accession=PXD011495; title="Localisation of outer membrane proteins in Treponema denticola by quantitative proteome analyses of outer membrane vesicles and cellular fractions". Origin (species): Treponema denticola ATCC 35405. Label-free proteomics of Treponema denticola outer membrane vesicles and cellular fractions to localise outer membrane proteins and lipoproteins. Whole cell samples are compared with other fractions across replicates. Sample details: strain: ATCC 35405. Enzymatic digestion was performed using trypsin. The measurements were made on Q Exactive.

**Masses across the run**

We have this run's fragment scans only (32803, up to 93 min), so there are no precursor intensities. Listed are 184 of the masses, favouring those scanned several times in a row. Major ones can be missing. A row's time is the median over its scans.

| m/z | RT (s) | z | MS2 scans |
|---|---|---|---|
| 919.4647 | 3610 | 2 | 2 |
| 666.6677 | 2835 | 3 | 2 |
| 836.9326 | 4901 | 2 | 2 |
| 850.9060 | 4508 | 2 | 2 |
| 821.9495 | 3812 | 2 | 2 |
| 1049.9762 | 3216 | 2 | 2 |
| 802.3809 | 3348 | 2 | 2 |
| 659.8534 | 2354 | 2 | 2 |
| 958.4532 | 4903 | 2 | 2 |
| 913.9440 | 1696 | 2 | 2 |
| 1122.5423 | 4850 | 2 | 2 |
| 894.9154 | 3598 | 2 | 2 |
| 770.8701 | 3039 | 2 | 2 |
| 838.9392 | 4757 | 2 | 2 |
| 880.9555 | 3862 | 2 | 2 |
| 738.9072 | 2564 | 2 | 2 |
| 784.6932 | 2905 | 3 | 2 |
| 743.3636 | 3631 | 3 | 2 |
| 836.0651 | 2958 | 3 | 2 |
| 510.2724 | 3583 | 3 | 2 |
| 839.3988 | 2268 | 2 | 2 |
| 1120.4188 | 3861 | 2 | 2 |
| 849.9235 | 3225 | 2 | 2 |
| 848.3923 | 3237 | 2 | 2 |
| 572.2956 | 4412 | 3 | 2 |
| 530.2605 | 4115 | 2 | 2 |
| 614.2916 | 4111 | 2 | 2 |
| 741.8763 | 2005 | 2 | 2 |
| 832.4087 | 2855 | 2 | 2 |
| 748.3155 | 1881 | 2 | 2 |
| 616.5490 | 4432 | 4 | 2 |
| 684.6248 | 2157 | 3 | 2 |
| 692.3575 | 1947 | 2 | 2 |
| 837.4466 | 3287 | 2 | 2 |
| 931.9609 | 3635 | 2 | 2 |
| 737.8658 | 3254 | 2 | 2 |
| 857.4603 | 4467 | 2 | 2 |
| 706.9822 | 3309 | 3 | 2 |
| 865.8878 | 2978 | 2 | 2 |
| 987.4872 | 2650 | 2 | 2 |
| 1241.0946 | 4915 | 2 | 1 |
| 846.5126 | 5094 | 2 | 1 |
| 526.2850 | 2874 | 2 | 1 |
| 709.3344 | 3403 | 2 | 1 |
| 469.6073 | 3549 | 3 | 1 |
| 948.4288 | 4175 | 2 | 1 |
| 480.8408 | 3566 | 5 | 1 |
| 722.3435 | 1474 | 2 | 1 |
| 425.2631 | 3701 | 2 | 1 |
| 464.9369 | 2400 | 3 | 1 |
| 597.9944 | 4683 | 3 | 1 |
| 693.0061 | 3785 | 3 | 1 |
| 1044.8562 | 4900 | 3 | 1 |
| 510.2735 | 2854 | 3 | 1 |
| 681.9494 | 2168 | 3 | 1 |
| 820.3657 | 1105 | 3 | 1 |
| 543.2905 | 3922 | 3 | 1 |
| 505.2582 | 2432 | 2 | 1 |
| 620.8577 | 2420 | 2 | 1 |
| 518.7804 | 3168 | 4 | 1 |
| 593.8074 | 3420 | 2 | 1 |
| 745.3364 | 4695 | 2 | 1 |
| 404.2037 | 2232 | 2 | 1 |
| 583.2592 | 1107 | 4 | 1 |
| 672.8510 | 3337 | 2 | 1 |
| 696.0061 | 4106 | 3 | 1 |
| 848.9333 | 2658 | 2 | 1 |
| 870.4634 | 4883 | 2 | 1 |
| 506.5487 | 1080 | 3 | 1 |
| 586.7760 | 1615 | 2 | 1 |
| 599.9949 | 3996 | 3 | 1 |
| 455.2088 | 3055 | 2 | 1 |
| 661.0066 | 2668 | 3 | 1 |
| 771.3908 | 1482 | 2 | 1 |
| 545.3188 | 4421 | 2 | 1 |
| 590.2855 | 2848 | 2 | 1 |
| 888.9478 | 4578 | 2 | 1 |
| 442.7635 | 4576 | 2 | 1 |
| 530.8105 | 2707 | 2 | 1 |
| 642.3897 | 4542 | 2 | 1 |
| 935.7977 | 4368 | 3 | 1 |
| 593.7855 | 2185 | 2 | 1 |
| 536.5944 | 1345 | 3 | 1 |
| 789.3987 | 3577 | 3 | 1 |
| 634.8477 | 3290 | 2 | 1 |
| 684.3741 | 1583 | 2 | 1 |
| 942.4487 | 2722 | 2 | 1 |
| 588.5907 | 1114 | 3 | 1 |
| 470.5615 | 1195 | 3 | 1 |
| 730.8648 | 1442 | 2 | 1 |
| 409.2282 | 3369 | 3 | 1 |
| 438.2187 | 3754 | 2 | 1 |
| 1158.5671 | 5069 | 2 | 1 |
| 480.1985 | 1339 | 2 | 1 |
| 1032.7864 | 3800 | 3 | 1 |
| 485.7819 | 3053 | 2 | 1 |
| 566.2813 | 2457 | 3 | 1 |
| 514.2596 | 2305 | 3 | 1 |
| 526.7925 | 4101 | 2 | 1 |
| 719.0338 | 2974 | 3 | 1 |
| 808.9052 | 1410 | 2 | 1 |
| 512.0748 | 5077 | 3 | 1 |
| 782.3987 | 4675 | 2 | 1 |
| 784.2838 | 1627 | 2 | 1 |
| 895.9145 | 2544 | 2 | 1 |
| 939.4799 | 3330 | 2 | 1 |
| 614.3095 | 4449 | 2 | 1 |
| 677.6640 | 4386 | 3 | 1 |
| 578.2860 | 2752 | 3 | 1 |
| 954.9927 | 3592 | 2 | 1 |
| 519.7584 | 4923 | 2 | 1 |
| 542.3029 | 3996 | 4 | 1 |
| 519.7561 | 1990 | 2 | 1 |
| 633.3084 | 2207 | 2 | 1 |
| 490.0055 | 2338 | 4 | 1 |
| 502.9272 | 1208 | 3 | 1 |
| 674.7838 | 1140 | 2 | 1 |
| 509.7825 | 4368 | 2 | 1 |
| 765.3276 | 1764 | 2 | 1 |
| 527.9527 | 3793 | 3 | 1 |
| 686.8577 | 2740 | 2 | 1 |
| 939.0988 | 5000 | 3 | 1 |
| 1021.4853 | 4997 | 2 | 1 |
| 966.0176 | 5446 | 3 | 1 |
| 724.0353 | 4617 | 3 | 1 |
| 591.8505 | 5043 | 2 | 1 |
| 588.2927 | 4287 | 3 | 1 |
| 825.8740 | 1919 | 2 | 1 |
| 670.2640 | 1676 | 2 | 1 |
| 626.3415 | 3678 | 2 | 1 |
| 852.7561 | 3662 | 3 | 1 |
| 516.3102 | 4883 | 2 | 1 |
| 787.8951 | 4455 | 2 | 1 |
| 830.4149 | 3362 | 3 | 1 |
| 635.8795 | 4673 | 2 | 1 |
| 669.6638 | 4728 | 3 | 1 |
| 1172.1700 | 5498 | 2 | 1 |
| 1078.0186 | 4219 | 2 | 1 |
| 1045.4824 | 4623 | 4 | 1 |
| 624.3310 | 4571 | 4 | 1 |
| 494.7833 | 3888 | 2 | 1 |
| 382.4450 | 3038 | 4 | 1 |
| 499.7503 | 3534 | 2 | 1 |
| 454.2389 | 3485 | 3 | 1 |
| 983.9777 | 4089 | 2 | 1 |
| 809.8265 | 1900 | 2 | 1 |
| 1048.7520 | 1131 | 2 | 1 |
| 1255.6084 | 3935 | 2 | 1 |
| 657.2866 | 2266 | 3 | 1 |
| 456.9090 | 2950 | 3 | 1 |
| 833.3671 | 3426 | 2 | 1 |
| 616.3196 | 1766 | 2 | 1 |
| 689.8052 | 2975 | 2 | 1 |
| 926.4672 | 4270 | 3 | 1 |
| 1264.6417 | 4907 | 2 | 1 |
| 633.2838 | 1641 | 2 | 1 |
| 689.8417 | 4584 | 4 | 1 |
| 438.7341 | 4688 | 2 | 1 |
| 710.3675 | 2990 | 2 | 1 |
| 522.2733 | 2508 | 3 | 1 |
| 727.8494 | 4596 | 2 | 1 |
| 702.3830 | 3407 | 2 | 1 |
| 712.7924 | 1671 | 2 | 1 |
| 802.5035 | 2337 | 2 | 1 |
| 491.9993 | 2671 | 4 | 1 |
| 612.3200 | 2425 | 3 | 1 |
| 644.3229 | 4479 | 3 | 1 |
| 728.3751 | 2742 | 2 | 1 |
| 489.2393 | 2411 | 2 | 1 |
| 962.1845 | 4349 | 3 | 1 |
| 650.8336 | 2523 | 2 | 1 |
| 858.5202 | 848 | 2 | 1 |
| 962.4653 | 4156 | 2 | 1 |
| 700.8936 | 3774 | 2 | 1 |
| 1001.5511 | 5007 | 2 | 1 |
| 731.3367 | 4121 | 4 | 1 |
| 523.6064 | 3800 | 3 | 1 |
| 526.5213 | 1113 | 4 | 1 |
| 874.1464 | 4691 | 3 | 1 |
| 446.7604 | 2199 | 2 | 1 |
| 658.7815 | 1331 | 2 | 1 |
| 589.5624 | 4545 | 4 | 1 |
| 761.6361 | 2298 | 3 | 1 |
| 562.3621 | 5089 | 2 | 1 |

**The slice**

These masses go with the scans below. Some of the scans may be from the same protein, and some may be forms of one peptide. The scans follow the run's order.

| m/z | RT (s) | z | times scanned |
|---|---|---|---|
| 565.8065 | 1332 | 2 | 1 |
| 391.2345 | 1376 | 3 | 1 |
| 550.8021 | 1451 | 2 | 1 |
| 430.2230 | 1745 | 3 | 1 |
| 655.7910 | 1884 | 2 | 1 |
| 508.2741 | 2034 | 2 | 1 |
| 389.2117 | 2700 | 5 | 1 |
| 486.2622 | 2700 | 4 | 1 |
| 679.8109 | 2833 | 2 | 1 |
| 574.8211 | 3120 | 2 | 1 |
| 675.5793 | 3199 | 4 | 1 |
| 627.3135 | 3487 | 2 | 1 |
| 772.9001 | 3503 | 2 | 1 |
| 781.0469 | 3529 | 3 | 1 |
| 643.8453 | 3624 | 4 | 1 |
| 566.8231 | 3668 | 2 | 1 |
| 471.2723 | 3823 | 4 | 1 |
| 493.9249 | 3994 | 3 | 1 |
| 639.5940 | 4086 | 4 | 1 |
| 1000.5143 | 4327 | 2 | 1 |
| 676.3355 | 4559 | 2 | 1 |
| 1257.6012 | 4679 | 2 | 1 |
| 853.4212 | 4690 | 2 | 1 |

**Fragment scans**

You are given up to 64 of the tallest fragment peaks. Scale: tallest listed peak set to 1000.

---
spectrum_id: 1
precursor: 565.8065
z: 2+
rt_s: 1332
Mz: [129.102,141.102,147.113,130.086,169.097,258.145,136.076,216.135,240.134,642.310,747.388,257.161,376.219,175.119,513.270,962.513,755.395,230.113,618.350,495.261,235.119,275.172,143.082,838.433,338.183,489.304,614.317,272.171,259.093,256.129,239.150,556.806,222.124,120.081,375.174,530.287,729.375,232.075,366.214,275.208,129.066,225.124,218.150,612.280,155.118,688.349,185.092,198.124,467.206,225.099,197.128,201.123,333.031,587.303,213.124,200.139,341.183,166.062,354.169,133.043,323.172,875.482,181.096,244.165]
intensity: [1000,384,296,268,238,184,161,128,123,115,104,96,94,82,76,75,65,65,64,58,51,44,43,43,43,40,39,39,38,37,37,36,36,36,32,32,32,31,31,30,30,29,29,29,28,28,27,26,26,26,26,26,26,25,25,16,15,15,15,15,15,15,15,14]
Identified fragments: 147.113 y1 +K; 275.172 y2 +Q; 376.219 y3 +T; 489.304 y4 +L; 618.350 y5 +E; 747.388 y6 +E; 875.482 y7 +K; 962.513 y8 +S; 169.097 b2 +[Delta:H(2)C(2)]-AA; 256.129 b3 +S; 513.270 b5 +KE; 642.310 b6 +E; 755.395 b7 +L; 129.102 y1-H2O; 130.086 y1-NH3; 257.161 y2-H2O; 258.145 y2-NH3; 729.375 y6-H2O; 366.214 b4-H2O; 495.261 b5-H2O; 838.433 b8-H2O; 141.102 a2; 614.317 a6; 556.806 parent-H2O^2; 198.124 internal SK-H2O; 216.135 internal SK; 230.113 internal TQ; 259.093 internal EE
Proposed peptide: [Delta:H(2)C(2)]-AASKEELTQK
ID confidence: fairly confident

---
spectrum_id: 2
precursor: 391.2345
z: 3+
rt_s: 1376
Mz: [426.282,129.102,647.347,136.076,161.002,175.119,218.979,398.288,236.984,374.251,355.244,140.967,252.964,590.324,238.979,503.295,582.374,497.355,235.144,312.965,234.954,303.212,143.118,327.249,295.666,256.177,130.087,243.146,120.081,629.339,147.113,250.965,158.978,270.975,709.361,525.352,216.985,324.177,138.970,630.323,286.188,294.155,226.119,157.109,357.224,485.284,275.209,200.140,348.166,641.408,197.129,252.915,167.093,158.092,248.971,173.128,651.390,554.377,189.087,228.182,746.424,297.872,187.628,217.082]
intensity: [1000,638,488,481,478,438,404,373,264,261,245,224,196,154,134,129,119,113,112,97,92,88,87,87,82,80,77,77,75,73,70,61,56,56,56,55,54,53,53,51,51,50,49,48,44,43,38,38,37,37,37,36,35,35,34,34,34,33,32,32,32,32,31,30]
Identified fragments: 175.119 y1 +R; 303.212 y2 +K; 374.251 y3 +A; 187.628 y3^2; 503.295 y4 +E; 590.324 y5 +S; 295.666 y5^2; 647.347 y6 +G; 324.177 y6^2; 256.177 b2 +RV; 355.244 b3 +V; 426.282 b4 +A; 525.352 b5 +V; 582.374 b6 +G; 157.109 y1-H2O; 158.092 y1-NH3; 286.188 y2-NH3; 357.224 y3-NH3; 485.284 y4-H2O; 243.146 y4-H2O^2; 629.339 y6-H2O; 630.323 y6-NH3; 120.081 b2-NH3^2; 651.390 b7-H2O; 228.182 a2; 327.249 a3; 398.288 a4; 497.355 a5; 554.377 a6; 189.087 internal SE-CO; 200.140 internal AK; 217.082 internal SE
Proposed peptide: RVVAVGSEAKR
ID confidence: confident

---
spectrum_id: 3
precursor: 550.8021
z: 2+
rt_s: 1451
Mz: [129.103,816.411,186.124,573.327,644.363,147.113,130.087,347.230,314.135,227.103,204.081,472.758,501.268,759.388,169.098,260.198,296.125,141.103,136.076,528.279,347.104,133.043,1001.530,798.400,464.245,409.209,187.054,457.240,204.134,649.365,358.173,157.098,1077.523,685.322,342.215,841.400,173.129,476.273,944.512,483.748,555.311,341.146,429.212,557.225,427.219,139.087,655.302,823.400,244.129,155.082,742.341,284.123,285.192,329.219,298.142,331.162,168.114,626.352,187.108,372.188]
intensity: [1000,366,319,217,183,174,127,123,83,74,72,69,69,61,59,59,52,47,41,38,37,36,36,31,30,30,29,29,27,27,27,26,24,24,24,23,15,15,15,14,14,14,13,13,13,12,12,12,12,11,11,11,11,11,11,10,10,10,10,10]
Identified fragments: 147.113 y1 +K; 260.198 y2 +L; 347.230 y3 +S; 476.273 y4 +E; 573.327 y5 +P; 644.363 y6 +A; 759.388 y7 +D; 816.411 y8 +G; 944.512 y9 +K; 472.758 y9^2; 1001.530 y10 +G; 501.268 y10^2; 157.098 b2 +VG; 285.192 b3 +K; 342.215 b4 +G; 457.240 b5 +D; 528.279 b6 +A; 841.400 b9 +PES; 130.087 y1-NH3; 329.219 y3-H2O; 555.311 y5-H2O; 626.352 y6-H2O; 798.400 y8-H2O; 464.245 y9-NH3^2; 139.087 b2-H2O; 823.400 b9-H2O; 129.103 a2; 141.103 internal AP-CO; 169.098 internal AP; 186.124 internal GK; 227.103 internal PE; 284.123 internal DAP; 296.125 internal PES-H2O; 298.142 internal APE; 314.135 internal PES; 341.146 internal GDAP; 358.173 internal GKGD; 372.188 internal KGDA; 427.219 internal PESL
Proposed peptide: VGKGDAPESLK
ID confidence: confident

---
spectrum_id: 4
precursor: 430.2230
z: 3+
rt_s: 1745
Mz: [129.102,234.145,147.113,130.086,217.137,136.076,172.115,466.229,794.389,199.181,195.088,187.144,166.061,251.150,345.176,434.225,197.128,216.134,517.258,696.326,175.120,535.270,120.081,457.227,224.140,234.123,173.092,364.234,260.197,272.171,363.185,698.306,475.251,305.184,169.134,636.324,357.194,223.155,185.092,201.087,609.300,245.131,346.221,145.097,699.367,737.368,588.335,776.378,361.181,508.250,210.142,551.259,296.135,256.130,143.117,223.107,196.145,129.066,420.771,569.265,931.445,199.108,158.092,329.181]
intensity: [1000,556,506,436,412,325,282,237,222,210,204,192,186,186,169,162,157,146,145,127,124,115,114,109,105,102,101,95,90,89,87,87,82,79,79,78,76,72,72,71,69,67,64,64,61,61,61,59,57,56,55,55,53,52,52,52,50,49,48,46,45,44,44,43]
Identified fragments: 147.113 y1 +K; 234.145 y2 +S; 363.185 y3 +E; 434.225 y4 +A; 535.270 y5 +T; 636.324 y6 +T; 737.368 y7 +T; 794.389 y8 +G; 931.445 y9 +H; 466.229 y9^2; 245.131 b2 +ML; 129.102 y1-H2O; 130.086 y1-NH3; 216.134 y2-H2O; 345.176 y3-H2O; 173.092 y3-H2O^2; 517.258 y5-H2O; 776.378 y8-H2O; 457.227 y9-H2O^2; 217.137 a2; 195.088 internal HG; 201.087 internal AE; 223.155 internal IH-CO; 251.150 internal IH; 296.135 internal HGT; 364.234 internal LIH
Proposed peptide: MLIHGTTTAESK
ID confidence: confident

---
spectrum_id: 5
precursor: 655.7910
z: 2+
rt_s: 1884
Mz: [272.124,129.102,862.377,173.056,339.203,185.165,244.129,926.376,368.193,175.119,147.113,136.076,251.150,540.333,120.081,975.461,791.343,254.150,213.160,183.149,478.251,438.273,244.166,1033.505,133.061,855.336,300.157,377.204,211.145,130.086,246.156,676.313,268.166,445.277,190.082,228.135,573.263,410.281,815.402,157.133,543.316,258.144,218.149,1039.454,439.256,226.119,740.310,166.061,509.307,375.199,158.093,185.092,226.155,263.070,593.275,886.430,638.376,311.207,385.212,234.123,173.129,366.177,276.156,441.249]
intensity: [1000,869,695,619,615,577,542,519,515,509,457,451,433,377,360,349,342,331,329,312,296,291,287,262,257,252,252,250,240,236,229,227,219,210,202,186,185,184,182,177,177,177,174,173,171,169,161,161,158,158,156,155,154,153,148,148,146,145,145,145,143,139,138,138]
Identified fragments: 147.113 y1 +K; 276.156 y2 +E; 377.204 y3 +T; 478.251 y4 +T; 593.275 y5 +D; 740.310 y6 +M[Oxidation]; 855.336 y7 +D; 926.376 y8 +A; 1039.454 y9 +I; 173.056 b2 +DG; 272.124 b3 +V; 385.212 b4 +I; 129.102 y1-H2O; 130.086 y1-NH3; 258.144 y2-H2O; 676.313 y6-CH4SO; 791.343 y7-CH4SO; 862.377 y8-CH4SO; 975.461 y9-CH4SO; 244.129 a3; 300.157 internal IAD
Proposed peptide: DGVIADM[Oxidation]DTTEK
ID confidence: confident

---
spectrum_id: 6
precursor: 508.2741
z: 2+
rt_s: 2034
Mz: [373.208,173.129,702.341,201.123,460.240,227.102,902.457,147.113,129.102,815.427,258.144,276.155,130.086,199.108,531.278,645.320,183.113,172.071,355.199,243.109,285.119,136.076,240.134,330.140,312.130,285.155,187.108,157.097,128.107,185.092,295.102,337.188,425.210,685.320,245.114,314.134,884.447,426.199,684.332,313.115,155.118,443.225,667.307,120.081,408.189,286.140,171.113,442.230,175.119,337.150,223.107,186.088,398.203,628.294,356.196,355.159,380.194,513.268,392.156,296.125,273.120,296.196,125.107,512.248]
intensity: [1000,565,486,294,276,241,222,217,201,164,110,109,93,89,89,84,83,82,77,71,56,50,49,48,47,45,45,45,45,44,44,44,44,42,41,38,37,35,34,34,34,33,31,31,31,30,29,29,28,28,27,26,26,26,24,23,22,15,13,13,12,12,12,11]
Identified fragments: 147.113 y1 +K; 276.155 y2 +E; 373.208 y3 +P; 460.240 y4 +S; 531.278 y5 +A; 645.320 y6 +N; 702.341 y7 +G; 815.427 y8 +I; 902.457 y9 +S; 201.123 b2 +IS; 129.102 y1-H2O; 130.086 y1-NH3; 258.144 y2-H2O; 355.199 y3-H2O; 442.230 y4-H2O; 513.268 y5-H2O; 628.294 y6-NH3; 684.332 y7-H2O; 685.320 y7-NH3; 884.447 y9-H2O; 183.113 b2-H2O; 296.196 b3-H2O; 173.129 a2; 157.097 internal SP-CO; 171.113 internal IG; 172.071 internal GN; 185.092 internal SP; 186.088 internal NA; 199.108 internal PE-CO; 227.102 internal PE; 243.109 internal GNA; 273.120 internal NAS; 285.155 internal IGN; 296.125 internal SPE-H2O; 314.134 internal SPE; 330.140 internal GNAS; 356.196 internal IGNA
Proposed peptide: ISIGNASPEK
ID confidence: confident

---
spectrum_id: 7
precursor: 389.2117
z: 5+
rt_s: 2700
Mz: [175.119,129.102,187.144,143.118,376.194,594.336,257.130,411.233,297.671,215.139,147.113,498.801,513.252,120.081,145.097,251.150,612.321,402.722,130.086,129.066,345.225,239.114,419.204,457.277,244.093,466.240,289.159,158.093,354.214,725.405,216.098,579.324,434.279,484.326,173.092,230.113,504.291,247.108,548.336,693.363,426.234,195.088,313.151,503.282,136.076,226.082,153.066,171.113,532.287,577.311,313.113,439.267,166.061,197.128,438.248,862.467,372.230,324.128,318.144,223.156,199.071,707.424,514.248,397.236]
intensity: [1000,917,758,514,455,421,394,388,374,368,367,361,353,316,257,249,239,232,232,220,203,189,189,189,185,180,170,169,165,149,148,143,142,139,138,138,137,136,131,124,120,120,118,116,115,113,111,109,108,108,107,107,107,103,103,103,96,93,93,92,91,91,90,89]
Identified fragments: 175.119 y1 +R; 376.194 y4 +GGS; 513.252 y5 +H; 257.130 y5^2; 612.321 y6 +V; 725.405 y7 +L; 862.467 y8 +H; 215.139 b2 +TI; 158.093 y1-NH3; 197.128 b2-H2O; 426.234 b5-H2O; 187.144 a2; 230.113 internal TAG; 324.128 internal DAH
Proposed peptide: TITAGLVDAHTHLVHGGSR
ID confidence: fairly confident

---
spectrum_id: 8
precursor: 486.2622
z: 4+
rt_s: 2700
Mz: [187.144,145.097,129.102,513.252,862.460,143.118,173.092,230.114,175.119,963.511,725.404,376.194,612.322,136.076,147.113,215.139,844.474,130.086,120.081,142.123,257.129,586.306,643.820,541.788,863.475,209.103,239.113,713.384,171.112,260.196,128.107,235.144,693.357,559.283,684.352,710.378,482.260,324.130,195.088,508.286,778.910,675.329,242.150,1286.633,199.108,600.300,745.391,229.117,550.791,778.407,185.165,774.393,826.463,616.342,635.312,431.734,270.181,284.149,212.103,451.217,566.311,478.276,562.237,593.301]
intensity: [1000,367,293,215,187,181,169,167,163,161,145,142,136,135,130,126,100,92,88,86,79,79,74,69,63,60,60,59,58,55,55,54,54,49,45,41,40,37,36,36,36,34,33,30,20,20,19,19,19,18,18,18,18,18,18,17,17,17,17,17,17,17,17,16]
The same neutral mass as scan 7, at another charge and at about the same time. The peaks in common include scan 7's b2, y1, y4, y5, y5^2, y6, y7 and y8.
Identified fragments: 175.119 y1 +R; 376.194 y4 +GGS; 513.252 y5 +H; 257.129 y5^2; 612.322 y6 +V; 725.404 y7 +L; 862.460 y8 +H; 431.734 y8^2; 963.511 y9 +T; 482.260 y9^2; 550.791 y10^2 +H; 586.306 y11^2 +A; 1286.633 y12 +D; 643.820 y12^2; 693.357 y13^2 +V; 778.407 y15^2 +GL; 215.139 b2 +TI; 541.788 y10-H2O^2; 635.312 y12-NH3^2; 684.352 y13-H2O^2; 187.144 a2; 143.118 internal GL-CO; 145.097 internal TA-CO; 171.112 internal GL; 173.092 internal TA; 195.088 internal HG; 209.103 internal AH; 212.103 internal TAG-H2O; 230.114 internal TAG; 239.113 internal HT; 242.150 internal AGL; 270.181 internal GLV; 324.130 internal DAH
Proposed peptide: TITAGLVDAHTHLVHGGSR
ID confidence: confident
Apparently also in the isolation window: KGDLEGILK, 2+, precursor 486.79. Ions: 147.113 y1; 260.196 y2; 600.300 b6; 713.384 b7; 826.463 b8; 844.474 y8

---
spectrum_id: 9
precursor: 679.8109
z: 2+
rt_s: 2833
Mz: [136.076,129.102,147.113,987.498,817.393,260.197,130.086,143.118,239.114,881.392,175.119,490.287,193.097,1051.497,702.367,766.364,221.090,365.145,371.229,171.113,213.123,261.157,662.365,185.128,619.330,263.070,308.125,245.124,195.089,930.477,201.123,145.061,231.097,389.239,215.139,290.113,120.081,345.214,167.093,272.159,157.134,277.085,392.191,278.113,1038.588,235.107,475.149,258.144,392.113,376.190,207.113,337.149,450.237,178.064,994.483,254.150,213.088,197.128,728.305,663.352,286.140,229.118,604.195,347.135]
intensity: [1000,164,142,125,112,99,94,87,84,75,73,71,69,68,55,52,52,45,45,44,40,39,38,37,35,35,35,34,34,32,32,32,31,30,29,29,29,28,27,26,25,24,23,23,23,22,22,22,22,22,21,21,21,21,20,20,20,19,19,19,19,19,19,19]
Identified fragments: 147.113 y1 +K; 260.197 y2 +I; 389.239 y3 +E; 490.287 y4 +T; 619.330 y5 +E; 766.364 y6 +M[Oxidation]; 881.392 y7 +D; 994.483 y8 +L; 1051.497 y9 +G; 145.061 b2 +SG; 308.125 b3 +Y; 365.145 b4 +G; 129.102 y1-H2O; 130.086 y1-NH3; 371.229 y3-H2O; 702.367 y6-CH4SO; 817.393 y7-CH4SO; 930.477 y8-CH4SO; 987.498 y9-CH4SO; 290.113 b3-H2O; 347.135 b4-H2O; 337.149 a4; 143.118 internal GL-CO; 171.113 internal GL; 193.097 internal GY-CO; 201.123 internal LD-CO; 213.088 internal ET-H2O; 221.090 internal GY; 229.118 internal LD; 231.097 internal ET; 263.070 internal DM[Oxidation]; 277.085 internal M[Oxidation]E; 278.113 internal GYG; 286.140 internal GLD; 392.113 internal DM[Oxidation]E; 136.076 Imm-Y
Proposed peptide: SGYGLDM[Oxidation]ETEIK
ID confidence: confident

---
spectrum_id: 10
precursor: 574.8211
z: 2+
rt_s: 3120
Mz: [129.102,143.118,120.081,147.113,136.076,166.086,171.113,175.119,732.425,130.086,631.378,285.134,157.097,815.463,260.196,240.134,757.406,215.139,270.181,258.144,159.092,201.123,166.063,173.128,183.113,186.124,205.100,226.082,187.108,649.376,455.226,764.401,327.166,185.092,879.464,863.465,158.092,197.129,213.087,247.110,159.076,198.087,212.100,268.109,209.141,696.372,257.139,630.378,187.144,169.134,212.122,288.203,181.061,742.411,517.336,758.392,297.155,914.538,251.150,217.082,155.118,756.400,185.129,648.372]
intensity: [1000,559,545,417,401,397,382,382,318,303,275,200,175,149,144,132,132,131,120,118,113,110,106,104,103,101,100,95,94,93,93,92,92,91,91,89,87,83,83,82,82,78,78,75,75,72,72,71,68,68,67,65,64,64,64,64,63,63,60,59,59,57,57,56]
Identified fragments: 147.113 y1 +K; 260.196 y2 +L; 517.336 y5 +GSL; 631.378 y7 +GG; 732.425 y8 +T; 879.464 y9 +M[Oxidation]; 171.113 b2 +GI; 270.181 b3 +V; 129.102 y1-H2O; 130.086 y1-NH3; 815.463 y9-CH4SO; 143.118 a2; 240.134 internal GSL-H2O; 258.144 internal GSL
Proposed peptide: GIVM[Oxidation]TGGGSLLK
ID confidence: confident

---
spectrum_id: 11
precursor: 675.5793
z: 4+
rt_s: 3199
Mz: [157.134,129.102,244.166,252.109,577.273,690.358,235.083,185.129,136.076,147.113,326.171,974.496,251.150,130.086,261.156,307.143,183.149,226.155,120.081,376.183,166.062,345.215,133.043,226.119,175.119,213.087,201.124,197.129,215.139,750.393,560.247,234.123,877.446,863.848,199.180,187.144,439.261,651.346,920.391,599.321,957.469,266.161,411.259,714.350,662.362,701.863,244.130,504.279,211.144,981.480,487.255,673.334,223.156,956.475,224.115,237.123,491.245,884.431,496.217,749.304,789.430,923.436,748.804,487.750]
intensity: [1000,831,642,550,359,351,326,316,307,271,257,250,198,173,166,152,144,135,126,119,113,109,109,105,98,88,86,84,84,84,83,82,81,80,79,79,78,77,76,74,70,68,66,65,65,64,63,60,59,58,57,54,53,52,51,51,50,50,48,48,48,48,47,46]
Identified fragments: 147.113 y1 +K; 261.156 y2 +N; 376.183 y3 +D; 504.279 y4 +K; 651.346 y5 +F; 877.446 y7 +PE; 974.496 y8 +P; 487.750 y8^2; 252.109 b2 +NH; 577.273 b5 +PID; 690.358 b6 +I; 789.430 b7 +V; 129.102 y1-H2O; 130.086 y1-NH3; 244.130 y2-NH3; 487.255 y4-NH3; 957.469 y8-NH3; 235.083 b2-NH3; 560.247 b5-NH3; 673.334 b6-NH3; 224.115 a2; 662.362 a6; 183.149 internal PI-CO; 211.144 internal PI; 326.171 internal PID; 599.321 internal PPEFK; 714.350 internal PPEFKD; 120.081 Imm-F; 136.076 Imm-Y
Proposed peptide: NHPIDIVSTYM[Oxidation]GAHATPPEFKDNK selected as M+1
ID confidence: leaning
Alternative assignments: NHPIDIVSTYMGAH[Oxidation]ATPPEFKDNK selected as M+1 (doubtful)
These differ only in where the modification sits.

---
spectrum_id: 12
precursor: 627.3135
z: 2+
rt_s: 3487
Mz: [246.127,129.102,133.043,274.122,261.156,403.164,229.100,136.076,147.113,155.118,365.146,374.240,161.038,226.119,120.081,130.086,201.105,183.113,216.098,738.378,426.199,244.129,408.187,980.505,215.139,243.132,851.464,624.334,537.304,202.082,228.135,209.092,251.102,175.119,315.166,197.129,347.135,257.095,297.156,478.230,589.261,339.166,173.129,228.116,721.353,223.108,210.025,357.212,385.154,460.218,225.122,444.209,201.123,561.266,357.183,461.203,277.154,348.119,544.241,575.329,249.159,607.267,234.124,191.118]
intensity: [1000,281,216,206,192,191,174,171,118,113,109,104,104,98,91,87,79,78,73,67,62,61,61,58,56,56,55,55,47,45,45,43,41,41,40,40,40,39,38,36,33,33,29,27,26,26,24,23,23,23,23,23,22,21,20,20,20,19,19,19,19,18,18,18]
Identified fragments: 147.113 y1 +K; 261.156 y2 +N; 374.240 y3 +L; 537.304 y4 +Y; 624.334 y5 +S; 738.378 y6 +N; 851.464 y7 +I; 980.505 y8 +E; 274.122 b2 +C[Carbamidomethyl]L; 403.164 b3 +E; 129.102 y1-H2O; 130.086 y1-NH3; 244.129 y2-NH3; 357.212 y3-NH3; 721.353 y6-NH3; 385.154 b3-H2O; 133.043 a1; 246.127 a2; 202.082 internal NS; 215.139 internal LE-CO; 223.108 internal SY-CO; 225.122 internal LE-H2O; 228.135 internal IN; 243.132 internal LE; 249.159 internal YL-CO; 251.102 internal SY; 277.154 internal YL; 297.156 internal INS-H2O; 315.166 internal INS; 347.135 internal NSY-H2O; 365.146 internal NSY; 444.209 internal EINS; 478.230 internal INSY; 136.076 Imm-Y
Proposed peptide: C[Carbamidomethyl]LEINSYLNK
ID confidence: confident

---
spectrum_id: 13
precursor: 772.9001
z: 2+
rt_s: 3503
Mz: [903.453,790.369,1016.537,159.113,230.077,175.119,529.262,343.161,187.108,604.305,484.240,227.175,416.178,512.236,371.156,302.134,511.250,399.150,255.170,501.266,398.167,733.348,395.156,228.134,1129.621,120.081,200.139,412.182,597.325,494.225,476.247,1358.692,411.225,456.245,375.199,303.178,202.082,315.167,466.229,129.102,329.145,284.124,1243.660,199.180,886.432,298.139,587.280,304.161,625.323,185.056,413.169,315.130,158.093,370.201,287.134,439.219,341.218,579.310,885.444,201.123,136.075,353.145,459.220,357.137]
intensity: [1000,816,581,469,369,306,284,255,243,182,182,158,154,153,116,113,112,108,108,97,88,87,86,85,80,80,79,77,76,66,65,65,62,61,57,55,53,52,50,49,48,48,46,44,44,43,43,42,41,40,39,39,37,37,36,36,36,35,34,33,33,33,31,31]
Identified fragments: 175.119 y1 +R; 304.161 y2 +E; 375.199 y3 +A; 476.247 y4 +T; 604.305 y5 +Q; 733.348 y6 +E; 790.369 y7 +G; 903.453 y8 +I; 1016.537 y9 +I; 1129.621 y10 +L; 1243.660 y11 +N; 1358.692 y12 +D; 187.108 b2 +SV; 302.134 b3 +D; 416.178 b4 +N; 529.262 b5 +L; 158.093 y1-NH3; 287.134 y2-NH3; 459.220 y4-NH3; 587.280 y5-NH3; 885.444 y8-H2O; 886.432 y8-NH3; 284.124 b3-H2O; 398.167 b4-H2O; 399.150 b4-NH3; 511.250 b5-H2O; 512.236 b5-NH3; 625.323 b6-NH3; 159.113 a2; 501.266 a5; 199.180 internal LI-CO; 200.139 internal NL-CO; 202.082 internal DN-CO; 227.175 internal LI; 228.134 internal NL; 230.077 internal DN; 315.130 internal GEQ; 329.145 internal VDN; 341.218 internal NLI; 343.161 internal DNL; 456.245 internal DNLI
Proposed peptide: SVDNLIIGEQTAER
ID confidence: confident

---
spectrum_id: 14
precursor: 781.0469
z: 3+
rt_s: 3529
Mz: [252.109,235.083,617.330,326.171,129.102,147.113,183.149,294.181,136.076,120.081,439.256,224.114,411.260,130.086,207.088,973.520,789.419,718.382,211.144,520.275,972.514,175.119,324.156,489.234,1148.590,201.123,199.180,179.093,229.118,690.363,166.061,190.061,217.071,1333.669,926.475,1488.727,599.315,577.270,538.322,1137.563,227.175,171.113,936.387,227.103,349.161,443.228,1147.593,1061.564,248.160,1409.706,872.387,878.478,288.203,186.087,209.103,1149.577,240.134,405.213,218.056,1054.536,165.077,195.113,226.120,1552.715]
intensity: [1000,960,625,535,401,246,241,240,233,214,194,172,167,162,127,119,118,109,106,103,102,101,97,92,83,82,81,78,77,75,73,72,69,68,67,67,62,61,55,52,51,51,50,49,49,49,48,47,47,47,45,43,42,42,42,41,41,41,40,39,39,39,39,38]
Identified fragments: 147.113 y1 +K; 294.181 y2 +F; 520.275 y4 +PE; 617.330 y5 +P; 718.382 y6 +T; 926.475 y8 +HA; 1054.536 y10 +GA; 252.109 b2 +NH; 349.161 b3 +P; 577.270 b5 +ID; 690.363 b6 +I; 789.419 b7 +V; 1552.715 b14; 129.102 y1-H2O; 130.086 y1-NH3; 405.213 y3-H2O; 599.315 y5-H2O; 1137.563 y11-CH4SO; 235.083 b2-NH3; 1488.727 b14-CH4SO; 224.114 a2; 183.149 internal PI-CO; 195.113 internal PP; 201.123 internal ID-CO; 209.103 internal AH; 211.144 internal PI; 227.103 internal PE; 229.118 internal ID; 324.156 internal PPE; 326.171 internal PID; 439.256 internal PIDI; 538.322 internal PIDIV; 120.081 Imm-F; 136.076 Imm-Y
Proposed peptide: NHPIDIVSTYM[Oxidation]GAHATPPEFK
ID confidence: confident

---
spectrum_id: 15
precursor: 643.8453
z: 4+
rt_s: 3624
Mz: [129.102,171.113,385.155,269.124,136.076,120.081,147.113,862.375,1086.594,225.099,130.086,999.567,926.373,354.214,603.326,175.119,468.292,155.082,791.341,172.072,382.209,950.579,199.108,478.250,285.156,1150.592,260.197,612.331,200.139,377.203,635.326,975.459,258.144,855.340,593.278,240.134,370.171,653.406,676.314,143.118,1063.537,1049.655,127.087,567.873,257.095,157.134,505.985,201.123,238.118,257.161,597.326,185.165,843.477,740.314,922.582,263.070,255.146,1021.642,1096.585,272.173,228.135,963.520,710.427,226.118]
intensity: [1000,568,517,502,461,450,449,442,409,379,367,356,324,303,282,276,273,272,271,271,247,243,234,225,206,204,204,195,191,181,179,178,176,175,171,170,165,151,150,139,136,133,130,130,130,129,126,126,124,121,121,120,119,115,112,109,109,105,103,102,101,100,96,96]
Identified fragments: 147.113 y1 +K; 377.203 y3 +TE; 478.250 y4 +T; 593.278 y5 +D; 740.314 y6 +M[Oxidation]; 855.340 y7 +D; 926.373 y8 +A; 199.108 b2 +TP; 370.171 b4 +GN; 129.102 y1-H2O; 130.086 y1-NH3; 258.144 y2-H2O; 676.314 y6-CH4SO; 791.341 y7-CH4SO; 862.375 y8-CH4SO; 975.459 y9-CH4SO; 238.118 b3-H2O; 171.113 a2; 228.135 a3; 269.124 internal PGN; 285.156 internal GNI; 382.209 internal PGNI
Proposed peptide: TPGNIVAIRPLKDGVIADM[Oxidation]DTTEK selected as M+2
ID confidence: fairly confident

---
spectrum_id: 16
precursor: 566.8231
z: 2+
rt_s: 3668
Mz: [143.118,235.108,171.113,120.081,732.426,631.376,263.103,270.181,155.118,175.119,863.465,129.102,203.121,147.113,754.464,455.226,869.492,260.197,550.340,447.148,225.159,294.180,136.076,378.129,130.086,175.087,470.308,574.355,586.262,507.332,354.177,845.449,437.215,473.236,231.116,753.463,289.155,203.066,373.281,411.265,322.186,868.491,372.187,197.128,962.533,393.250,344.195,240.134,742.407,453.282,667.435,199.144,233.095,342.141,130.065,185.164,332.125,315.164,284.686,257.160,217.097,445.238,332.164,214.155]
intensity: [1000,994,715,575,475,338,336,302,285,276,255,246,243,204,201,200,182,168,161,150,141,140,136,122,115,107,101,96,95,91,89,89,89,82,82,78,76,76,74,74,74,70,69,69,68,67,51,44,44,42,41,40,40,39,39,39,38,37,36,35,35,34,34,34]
Compared with scan 10, the neutral mass is about 16.00 Da lighter. Shared peaks include that scan's b2, b3, y1, y2, y7 and y8. Shifted by that mass: that scan's y9 to 863.465.
Identified fragments: 147.113 y1 +K; 260.197 y2 +L; 373.281 y3 +L; 574.355 y6 +GGS; 631.376 y7 +G; 732.426 y8 +T; 863.465 y9 +M; 962.533 y10 +V; 171.113 b2 +GI; 270.181 b3 +V; 129.102 y1-H2O; 130.086 y1-NH3; 845.449 y9-H2O; 143.118 a2; 315.164 internal GGSL; 332.164 internal VMT
Proposed peptide: GIVMTGGGSLLK
ID confidence: confident

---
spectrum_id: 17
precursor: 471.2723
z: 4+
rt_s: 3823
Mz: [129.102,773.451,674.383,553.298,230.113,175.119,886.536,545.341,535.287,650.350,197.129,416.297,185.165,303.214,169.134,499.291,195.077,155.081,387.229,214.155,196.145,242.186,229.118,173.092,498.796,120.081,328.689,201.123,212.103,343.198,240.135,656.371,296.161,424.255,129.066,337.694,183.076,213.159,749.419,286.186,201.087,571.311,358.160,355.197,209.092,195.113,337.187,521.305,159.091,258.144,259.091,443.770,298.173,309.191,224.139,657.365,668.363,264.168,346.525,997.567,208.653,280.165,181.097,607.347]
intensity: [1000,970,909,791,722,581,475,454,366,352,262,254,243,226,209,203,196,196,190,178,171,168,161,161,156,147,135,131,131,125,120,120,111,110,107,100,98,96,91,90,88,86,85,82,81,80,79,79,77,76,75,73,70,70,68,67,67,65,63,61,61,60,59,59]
Identified fragments: 175.119 y1 +R; 303.214 y2 +K; 416.297 y3 +I; 208.653 y3^2; 545.341 y4 +E; 674.383 y5 +E; 337.694 y5^2; 773.451 y6 +V; 387.229 y6^2; 886.536 y7 +I; 443.770 y7^2; 201.087 b2 +EA; 571.311 b5 +LKE; 668.363 b6 +P; 286.186 y2-NH3; 264.168 y4-H2O^2; 656.371 y5-H2O; 328.689 y5-H2O^2; 997.567 y8-NH3; 498.796 y8-H2O^2; 499.291 y8-NH3^2; 183.076 b2-H2O; 296.161 b3-H2O; 424.255 b4-H2O; 553.298 b5-H2O; 650.350 b6-H2O; 749.419 b7-H2O; 173.092 a2; 169.134 internal PV-CO; 185.165 internal IV-CO; 197.129 internal PV; 201.123 internal VT; 212.103 internal TQ-H2O; 213.159 internal IV; 229.118 internal VE; 230.113 internal TQ; 240.135 internal KE-H2O; 242.186 internal LK; 258.144 internal KE; 259.091 internal EE; 337.187 internal KEP-H2O; 343.198 internal TQI; 355.197 internal KEP; 358.160 internal VEE
Proposed peptide: EALKEPVTQIVEEIKR
ID confidence: confident

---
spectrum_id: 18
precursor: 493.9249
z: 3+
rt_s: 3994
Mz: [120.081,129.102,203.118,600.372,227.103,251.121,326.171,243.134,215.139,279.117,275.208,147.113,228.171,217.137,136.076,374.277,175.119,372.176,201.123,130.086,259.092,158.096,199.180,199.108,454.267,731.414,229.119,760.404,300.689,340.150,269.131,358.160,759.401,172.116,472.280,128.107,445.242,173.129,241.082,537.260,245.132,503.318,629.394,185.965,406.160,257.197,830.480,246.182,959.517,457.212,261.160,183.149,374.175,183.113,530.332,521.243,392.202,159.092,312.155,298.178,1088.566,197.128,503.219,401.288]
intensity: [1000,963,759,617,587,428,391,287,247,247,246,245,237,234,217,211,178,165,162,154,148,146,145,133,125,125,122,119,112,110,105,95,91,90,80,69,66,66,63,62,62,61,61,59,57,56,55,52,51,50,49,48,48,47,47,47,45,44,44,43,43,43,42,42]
Identified fragments: 147.113 y1 +K; 275.208 y2 +K; 374.277 y3 +V; 503.318 y4 +E; 600.372 y5 +P; 300.689 y5^2; 731.414 y6 +M; 830.480 y7 +V; 959.517 y8 +E; 1088.566 y9 +E; 279.117 b2 +FM; 392.202 b3 +I; 521.243 b4 +E; 129.102 y1-H2O; 130.086 y1-NH3; 257.197 y2-H2O; 251.121 a2; 326.171 internal PEV; 340.150 internal EEV-H2O; 358.160 internal EEV; 372.176 internal IEE; 374.175 internal MIE; 454.267 internal PEVK; 457.212 internal EVMP; 503.219 internal MIEE; 120.081 Imm-F
Proposed peptide: FMIEEVMPEVKK
ID confidence: confident

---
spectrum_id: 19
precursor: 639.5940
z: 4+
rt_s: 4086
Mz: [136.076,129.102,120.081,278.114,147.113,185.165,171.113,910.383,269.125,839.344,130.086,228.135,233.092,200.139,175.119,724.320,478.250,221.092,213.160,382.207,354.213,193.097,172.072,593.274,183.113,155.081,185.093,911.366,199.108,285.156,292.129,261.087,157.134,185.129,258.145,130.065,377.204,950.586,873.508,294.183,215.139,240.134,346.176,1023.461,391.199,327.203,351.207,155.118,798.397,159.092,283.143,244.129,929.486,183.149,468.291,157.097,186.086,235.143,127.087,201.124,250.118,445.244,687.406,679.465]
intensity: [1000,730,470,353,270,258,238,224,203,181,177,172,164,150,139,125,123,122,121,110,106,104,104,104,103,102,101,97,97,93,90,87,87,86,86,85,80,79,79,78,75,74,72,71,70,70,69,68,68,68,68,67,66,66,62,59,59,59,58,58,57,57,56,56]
Identified fragments: 147.113 y1 +K; 377.204 y3 +TE; 478.250 y4 +T; 593.274 y5 +D; 724.320 y6 +M; 839.344 y7 +D; 910.383 y8 +A; 1023.461 y9 +I; 199.108 b2 +TP; 129.102 y1-H2O; 130.086 y1-NH3; 258.145 y2-H2O; 171.113 a2; 228.135 a3; 269.125 internal PGN; 285.156 internal GNI; 327.203 internal NIV; 382.207 internal PGNI
Proposed peptide: TPGNIVAIRPLKDGVIADMDTTEK selected as M+1
ID confidence: fairly confident

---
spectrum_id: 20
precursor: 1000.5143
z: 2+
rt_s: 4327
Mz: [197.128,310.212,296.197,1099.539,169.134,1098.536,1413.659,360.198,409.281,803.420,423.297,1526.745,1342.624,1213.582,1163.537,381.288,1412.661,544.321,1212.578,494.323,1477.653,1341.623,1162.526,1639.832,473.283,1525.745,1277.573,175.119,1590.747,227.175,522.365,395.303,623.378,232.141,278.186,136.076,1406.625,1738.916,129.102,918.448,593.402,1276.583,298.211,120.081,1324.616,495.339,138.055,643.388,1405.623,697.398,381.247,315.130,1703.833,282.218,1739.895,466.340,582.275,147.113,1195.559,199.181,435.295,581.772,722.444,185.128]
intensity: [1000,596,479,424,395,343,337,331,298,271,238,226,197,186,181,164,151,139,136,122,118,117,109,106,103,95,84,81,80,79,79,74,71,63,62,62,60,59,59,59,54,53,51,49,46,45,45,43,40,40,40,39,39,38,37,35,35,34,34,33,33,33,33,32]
Identified fragments: 175.119 y1 +R; 232.141 y2 +G; 360.198 y4 +GA; 473.283 y5 +I; 544.321 y6 +A; 643.388 y7 +V; 803.420 y8 +C[Carbamidomethyl]; 918.448 y9 +D; 1162.526 y11 +PM[Oxidation]; 581.772 y11^2; 1276.583 y12 +N; 1405.623 y13 +E; 197.128 b2 +VP; 296.197 b3 +V; 409.281 b4 +I; 522.365 b5 +L; 593.402 b6 +A; 722.444 b7 +E; 1525.745 b14; 1098.536 y11-CH4SO; 1212.578 y12-CH4SO; 1341.623 y13-CH4SO; 1412.661 y14-CH4SO; 278.186 b3-H2O; 169.134 a2; 381.288 a4; 185.128 internal LA; 199.181 internal IL-CO; 227.175 internal IL; 298.211 internal ILA; 310.212 internal PVI; 315.130 internal AEN; 423.297 internal PVIL; 623.378 internal PVILAE; 582.275 y11^2 M+1; 1099.539 y11-CH4SO M+1; 1163.537 y11 M+1; 1213.582 y12-CH4SO M+1; 1342.624 y13-CH4SO M+1; 1406.625 y13 M+1; 1413.659 y14-CH4SO M+1; 1526.745 b14 M+1
Proposed peptide: VPVILAENPM[Oxidation]DC[Carbamidomethyl]VAIGAGR selected as M+2
ID confidence: fairly confident

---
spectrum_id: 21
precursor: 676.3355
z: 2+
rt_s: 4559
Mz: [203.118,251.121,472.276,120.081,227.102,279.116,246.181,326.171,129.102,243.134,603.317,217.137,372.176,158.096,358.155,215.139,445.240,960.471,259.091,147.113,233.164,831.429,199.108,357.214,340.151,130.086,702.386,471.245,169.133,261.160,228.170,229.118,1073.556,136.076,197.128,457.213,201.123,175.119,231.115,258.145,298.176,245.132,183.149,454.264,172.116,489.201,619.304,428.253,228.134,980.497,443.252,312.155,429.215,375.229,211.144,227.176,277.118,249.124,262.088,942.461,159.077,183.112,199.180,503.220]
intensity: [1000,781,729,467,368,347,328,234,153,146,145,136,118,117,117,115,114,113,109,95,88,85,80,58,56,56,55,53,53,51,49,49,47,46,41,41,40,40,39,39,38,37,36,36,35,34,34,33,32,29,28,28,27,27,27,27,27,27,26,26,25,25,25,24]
Compared with scan 18, the neutral mass is about 128.10 Da lighter. Shared peaks include scan 18's b2 and y1. Shifted by that mass: scan 18's y3 to 246.181 (y2 here), y5 to 472.276 (y4 here), y6 to 603.317 (y5 here), y7 to 702.386 (y6 here), y8 to 831.429 (y7 here).
Identified fragments: 147.113 y1 +K; 246.181 y2 +V; 472.276 y4 +PE; 603.317 y5 +M; 702.386 y6 +V; 831.429 y7 +E; 960.471 y8 +E; 1073.556 y9 +I; 279.116 b2 +FM; 129.102 y1-H2O; 130.086 y1-NH3; 228.170 y2-H2O; 357.214 y3-H2O; 454.264 y4-H2O; 942.461 y8-H2O; 251.121 a2; 199.108 internal PE-CO; 201.123 internal EV-CO; 215.139 internal IE-CO; 217.137 internal MI-CO; 227.102 internal PE; 229.118 internal EV; 231.115 internal VM; 243.134 internal IE; 245.132 internal MI; 259.091 internal EE; 326.171 internal PEV; 372.176 internal IEE; 457.213 internal EVMP; 471.245 internal IEEV; 489.201 internal EEVM; 503.220 internal MIEE; 120.081 Imm-F
Proposed peptide: FMIEEVMPEVK
ID confidence: confident

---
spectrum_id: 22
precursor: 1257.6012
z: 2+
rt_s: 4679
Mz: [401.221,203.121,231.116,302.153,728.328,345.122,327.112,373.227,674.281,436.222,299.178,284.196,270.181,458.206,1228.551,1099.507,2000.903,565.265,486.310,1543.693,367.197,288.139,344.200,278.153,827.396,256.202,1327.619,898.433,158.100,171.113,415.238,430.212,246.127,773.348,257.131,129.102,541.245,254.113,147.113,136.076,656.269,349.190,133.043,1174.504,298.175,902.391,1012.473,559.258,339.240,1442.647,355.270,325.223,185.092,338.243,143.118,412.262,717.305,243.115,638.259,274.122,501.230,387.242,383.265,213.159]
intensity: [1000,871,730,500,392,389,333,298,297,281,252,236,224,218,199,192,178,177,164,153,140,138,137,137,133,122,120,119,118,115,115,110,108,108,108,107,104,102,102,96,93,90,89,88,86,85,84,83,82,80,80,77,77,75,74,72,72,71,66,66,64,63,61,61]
Identified fragments: 147.113 y1 +K; 278.153 y2 +M; 349.190 y3 +A; 436.222 y4 +S; 565.265 y5 +E; 728.328 y6 +Y; 827.396 y7 +V; 898.433 y8 +A; 1012.473 y9 +N; 1099.507 y10 +S; 1228.551 y11 +E; 1327.619 y12 +V; 1442.647 y13 +D; 1543.693 y14 +T; 2000.903 y18; 231.116 b2 +MV; 344.200 b3 +I; 401.221 b4 +G; 129.102 y1-H2O; 203.121 a2; 373.227 a4; 143.118 internal IG-CO; 171.113 internal IG; 185.092 internal PS; 213.159 internal VI; 246.127 internal C[Carbamidomethyl]I-CO; 270.181 internal VIG; 274.122 internal C[Carbamidomethyl]I; 284.196 internal IGI; 298.175 internal IPS; 327.112 internal PSC[Carbamidomethyl]-H2O; 345.122 internal PSC[Carbamidomethyl]; 383.265 internal VIGI; 458.206 internal IPSC[Carbamidomethyl]; 674.281 internal PSC[Carbamidomethyl]ITD; 133.043 Imm-C(cam); 136.076 Imm-Y
Proposed peptide: MVIGIPSC[Carbamidomethyl]ITDVESNAVYESAMK
ID confidence: confident

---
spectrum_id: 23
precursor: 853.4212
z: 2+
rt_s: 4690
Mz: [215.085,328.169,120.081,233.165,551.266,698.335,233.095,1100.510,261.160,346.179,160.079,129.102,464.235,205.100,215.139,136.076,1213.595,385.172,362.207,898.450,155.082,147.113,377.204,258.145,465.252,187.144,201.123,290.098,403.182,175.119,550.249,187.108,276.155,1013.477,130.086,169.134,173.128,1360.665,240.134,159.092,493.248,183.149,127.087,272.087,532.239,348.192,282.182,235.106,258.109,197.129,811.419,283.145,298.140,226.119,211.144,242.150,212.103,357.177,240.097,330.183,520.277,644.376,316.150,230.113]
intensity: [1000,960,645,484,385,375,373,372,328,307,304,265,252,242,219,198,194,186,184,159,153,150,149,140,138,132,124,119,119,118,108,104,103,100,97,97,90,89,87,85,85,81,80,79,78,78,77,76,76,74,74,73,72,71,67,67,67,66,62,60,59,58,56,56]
Identified fragments: 147.113 y1 +K; 276.155 y2 +E; 377.204 y3 +T; 464.235 y4 +S; 551.266 y5 +S; 698.335 y6 +F; 811.419 y7 +I; 898.450 y8 +S; 1013.477 y9 +D; 1100.510 y10 +S; 1213.595 y11 +I; 1360.665 y12 +F; 233.095 b2 +MT; 346.179 b3 +L; 493.248 b4 +F; 129.102 y1-H2O; 130.086 y1-NH3; 258.145 y2-H2O; 215.085 b2-H2O; 328.169 b3-H2O; 205.100 a2; 465.252 a4; 173.128 internal IS-CO; 187.144 internal TL-CO; 197.129 internal TL-H2O; 201.123 internal IS; 215.139 internal TL; 233.165 internal LF-CO; 235.106 internal FS; 261.160 internal LF; 272.087 internal SDS-H2O; 290.098 internal SDS; 298.140 internal ISD-H2O; 316.150 internal ISD; 330.183 internal FIS-H2O; 348.192 internal FIS; 362.207 internal TLF; 403.182 internal ISDS; 120.081 Imm-F
Proposed peptide: MTLFISDSIFSSTEK
ID confidence: confident

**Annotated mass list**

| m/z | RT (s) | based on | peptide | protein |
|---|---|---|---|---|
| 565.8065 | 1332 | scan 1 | [Delta:H(2)C(2)]-AASKEELTQK | hutI |
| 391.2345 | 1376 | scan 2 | RVVAVGSEAKR | mreB |
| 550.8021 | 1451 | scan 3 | VGKGDAPESLK | hutI |
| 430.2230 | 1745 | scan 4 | MLIHGTTTAESK | hutI |
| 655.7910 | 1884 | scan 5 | DGVIADM[Oxidation]DTTEK | mreB |
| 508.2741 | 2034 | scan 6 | ISIGNASPEK | mreB |
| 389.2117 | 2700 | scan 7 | TITAGLVDAHTHLVHGGSR | hutI |
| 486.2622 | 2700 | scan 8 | TITAGLVDAHTHLVHGGSR | hutI |
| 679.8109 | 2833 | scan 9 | SGYGLDM[Oxidation]ETEIK | hutI |
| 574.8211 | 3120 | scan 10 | GIVM[Oxidation]TGGGSLLK | mreB |
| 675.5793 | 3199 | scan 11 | NHPIDIVSTYM[Oxidation]GAHATPPEFKDNK selected as M+1 (site uncertain) | hutI |
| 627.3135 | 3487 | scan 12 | C[Carbamidomethyl]LEINSYLNK | hutI |
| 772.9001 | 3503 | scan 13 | SVDNLIIGEQTAER | mreB |
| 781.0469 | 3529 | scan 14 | NHPIDIVSTYM[Oxidation]GAHATPPEFK | hutI |
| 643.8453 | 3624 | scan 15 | TPGNIVAIRPLKDGVIADM[Oxidation]DTTEK selected as M+2 | mreB |
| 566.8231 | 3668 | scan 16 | GIVMTGGGSLLK | mreB |
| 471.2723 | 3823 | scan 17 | EALKEPVTQIVEEIKR | mreB |
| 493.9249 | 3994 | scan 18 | FMIEEVMPEVKK | hutI |
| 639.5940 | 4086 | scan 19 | TPGNIVAIRPLKDGVIADMDTTEK selected as M+1 | mreB |
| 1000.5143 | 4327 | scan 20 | VPVILAENPM[Oxidation]DC[Carbamidomethyl]VAIGAGR selected as M+2 | mreB |
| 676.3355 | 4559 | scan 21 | FMIEEVMPEVK | hutI |
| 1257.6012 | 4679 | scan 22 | MVIGIPSC[Carbamidomethyl]ITDVESNAVYESAMK | mreB |
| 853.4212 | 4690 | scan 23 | MTLFISDSIFSSTEK | hutI |

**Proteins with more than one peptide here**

- Scans 1, 3, 4, 7, 8, 9, 11, 12, 14, 18, 21 and 23: 11 peptides of Imidazolonepropionase (hutI, Q73RN8). These scans cover residues 1-15, 38-48, 61-79, 111-120, 128-185 and 191-202 of its 413 residues.
- Scans 2, 5, 6, 10, 13, 15, 16, 17, 19, 20 and 22: 9 peptides of Cell shape-determining protein MreB (mreB, Q73N07). These scans cover residues 45-55, 60-83, 103-125, 197-210, 213-222, 251-266, 283-294 and 306-324 of its 344 residues.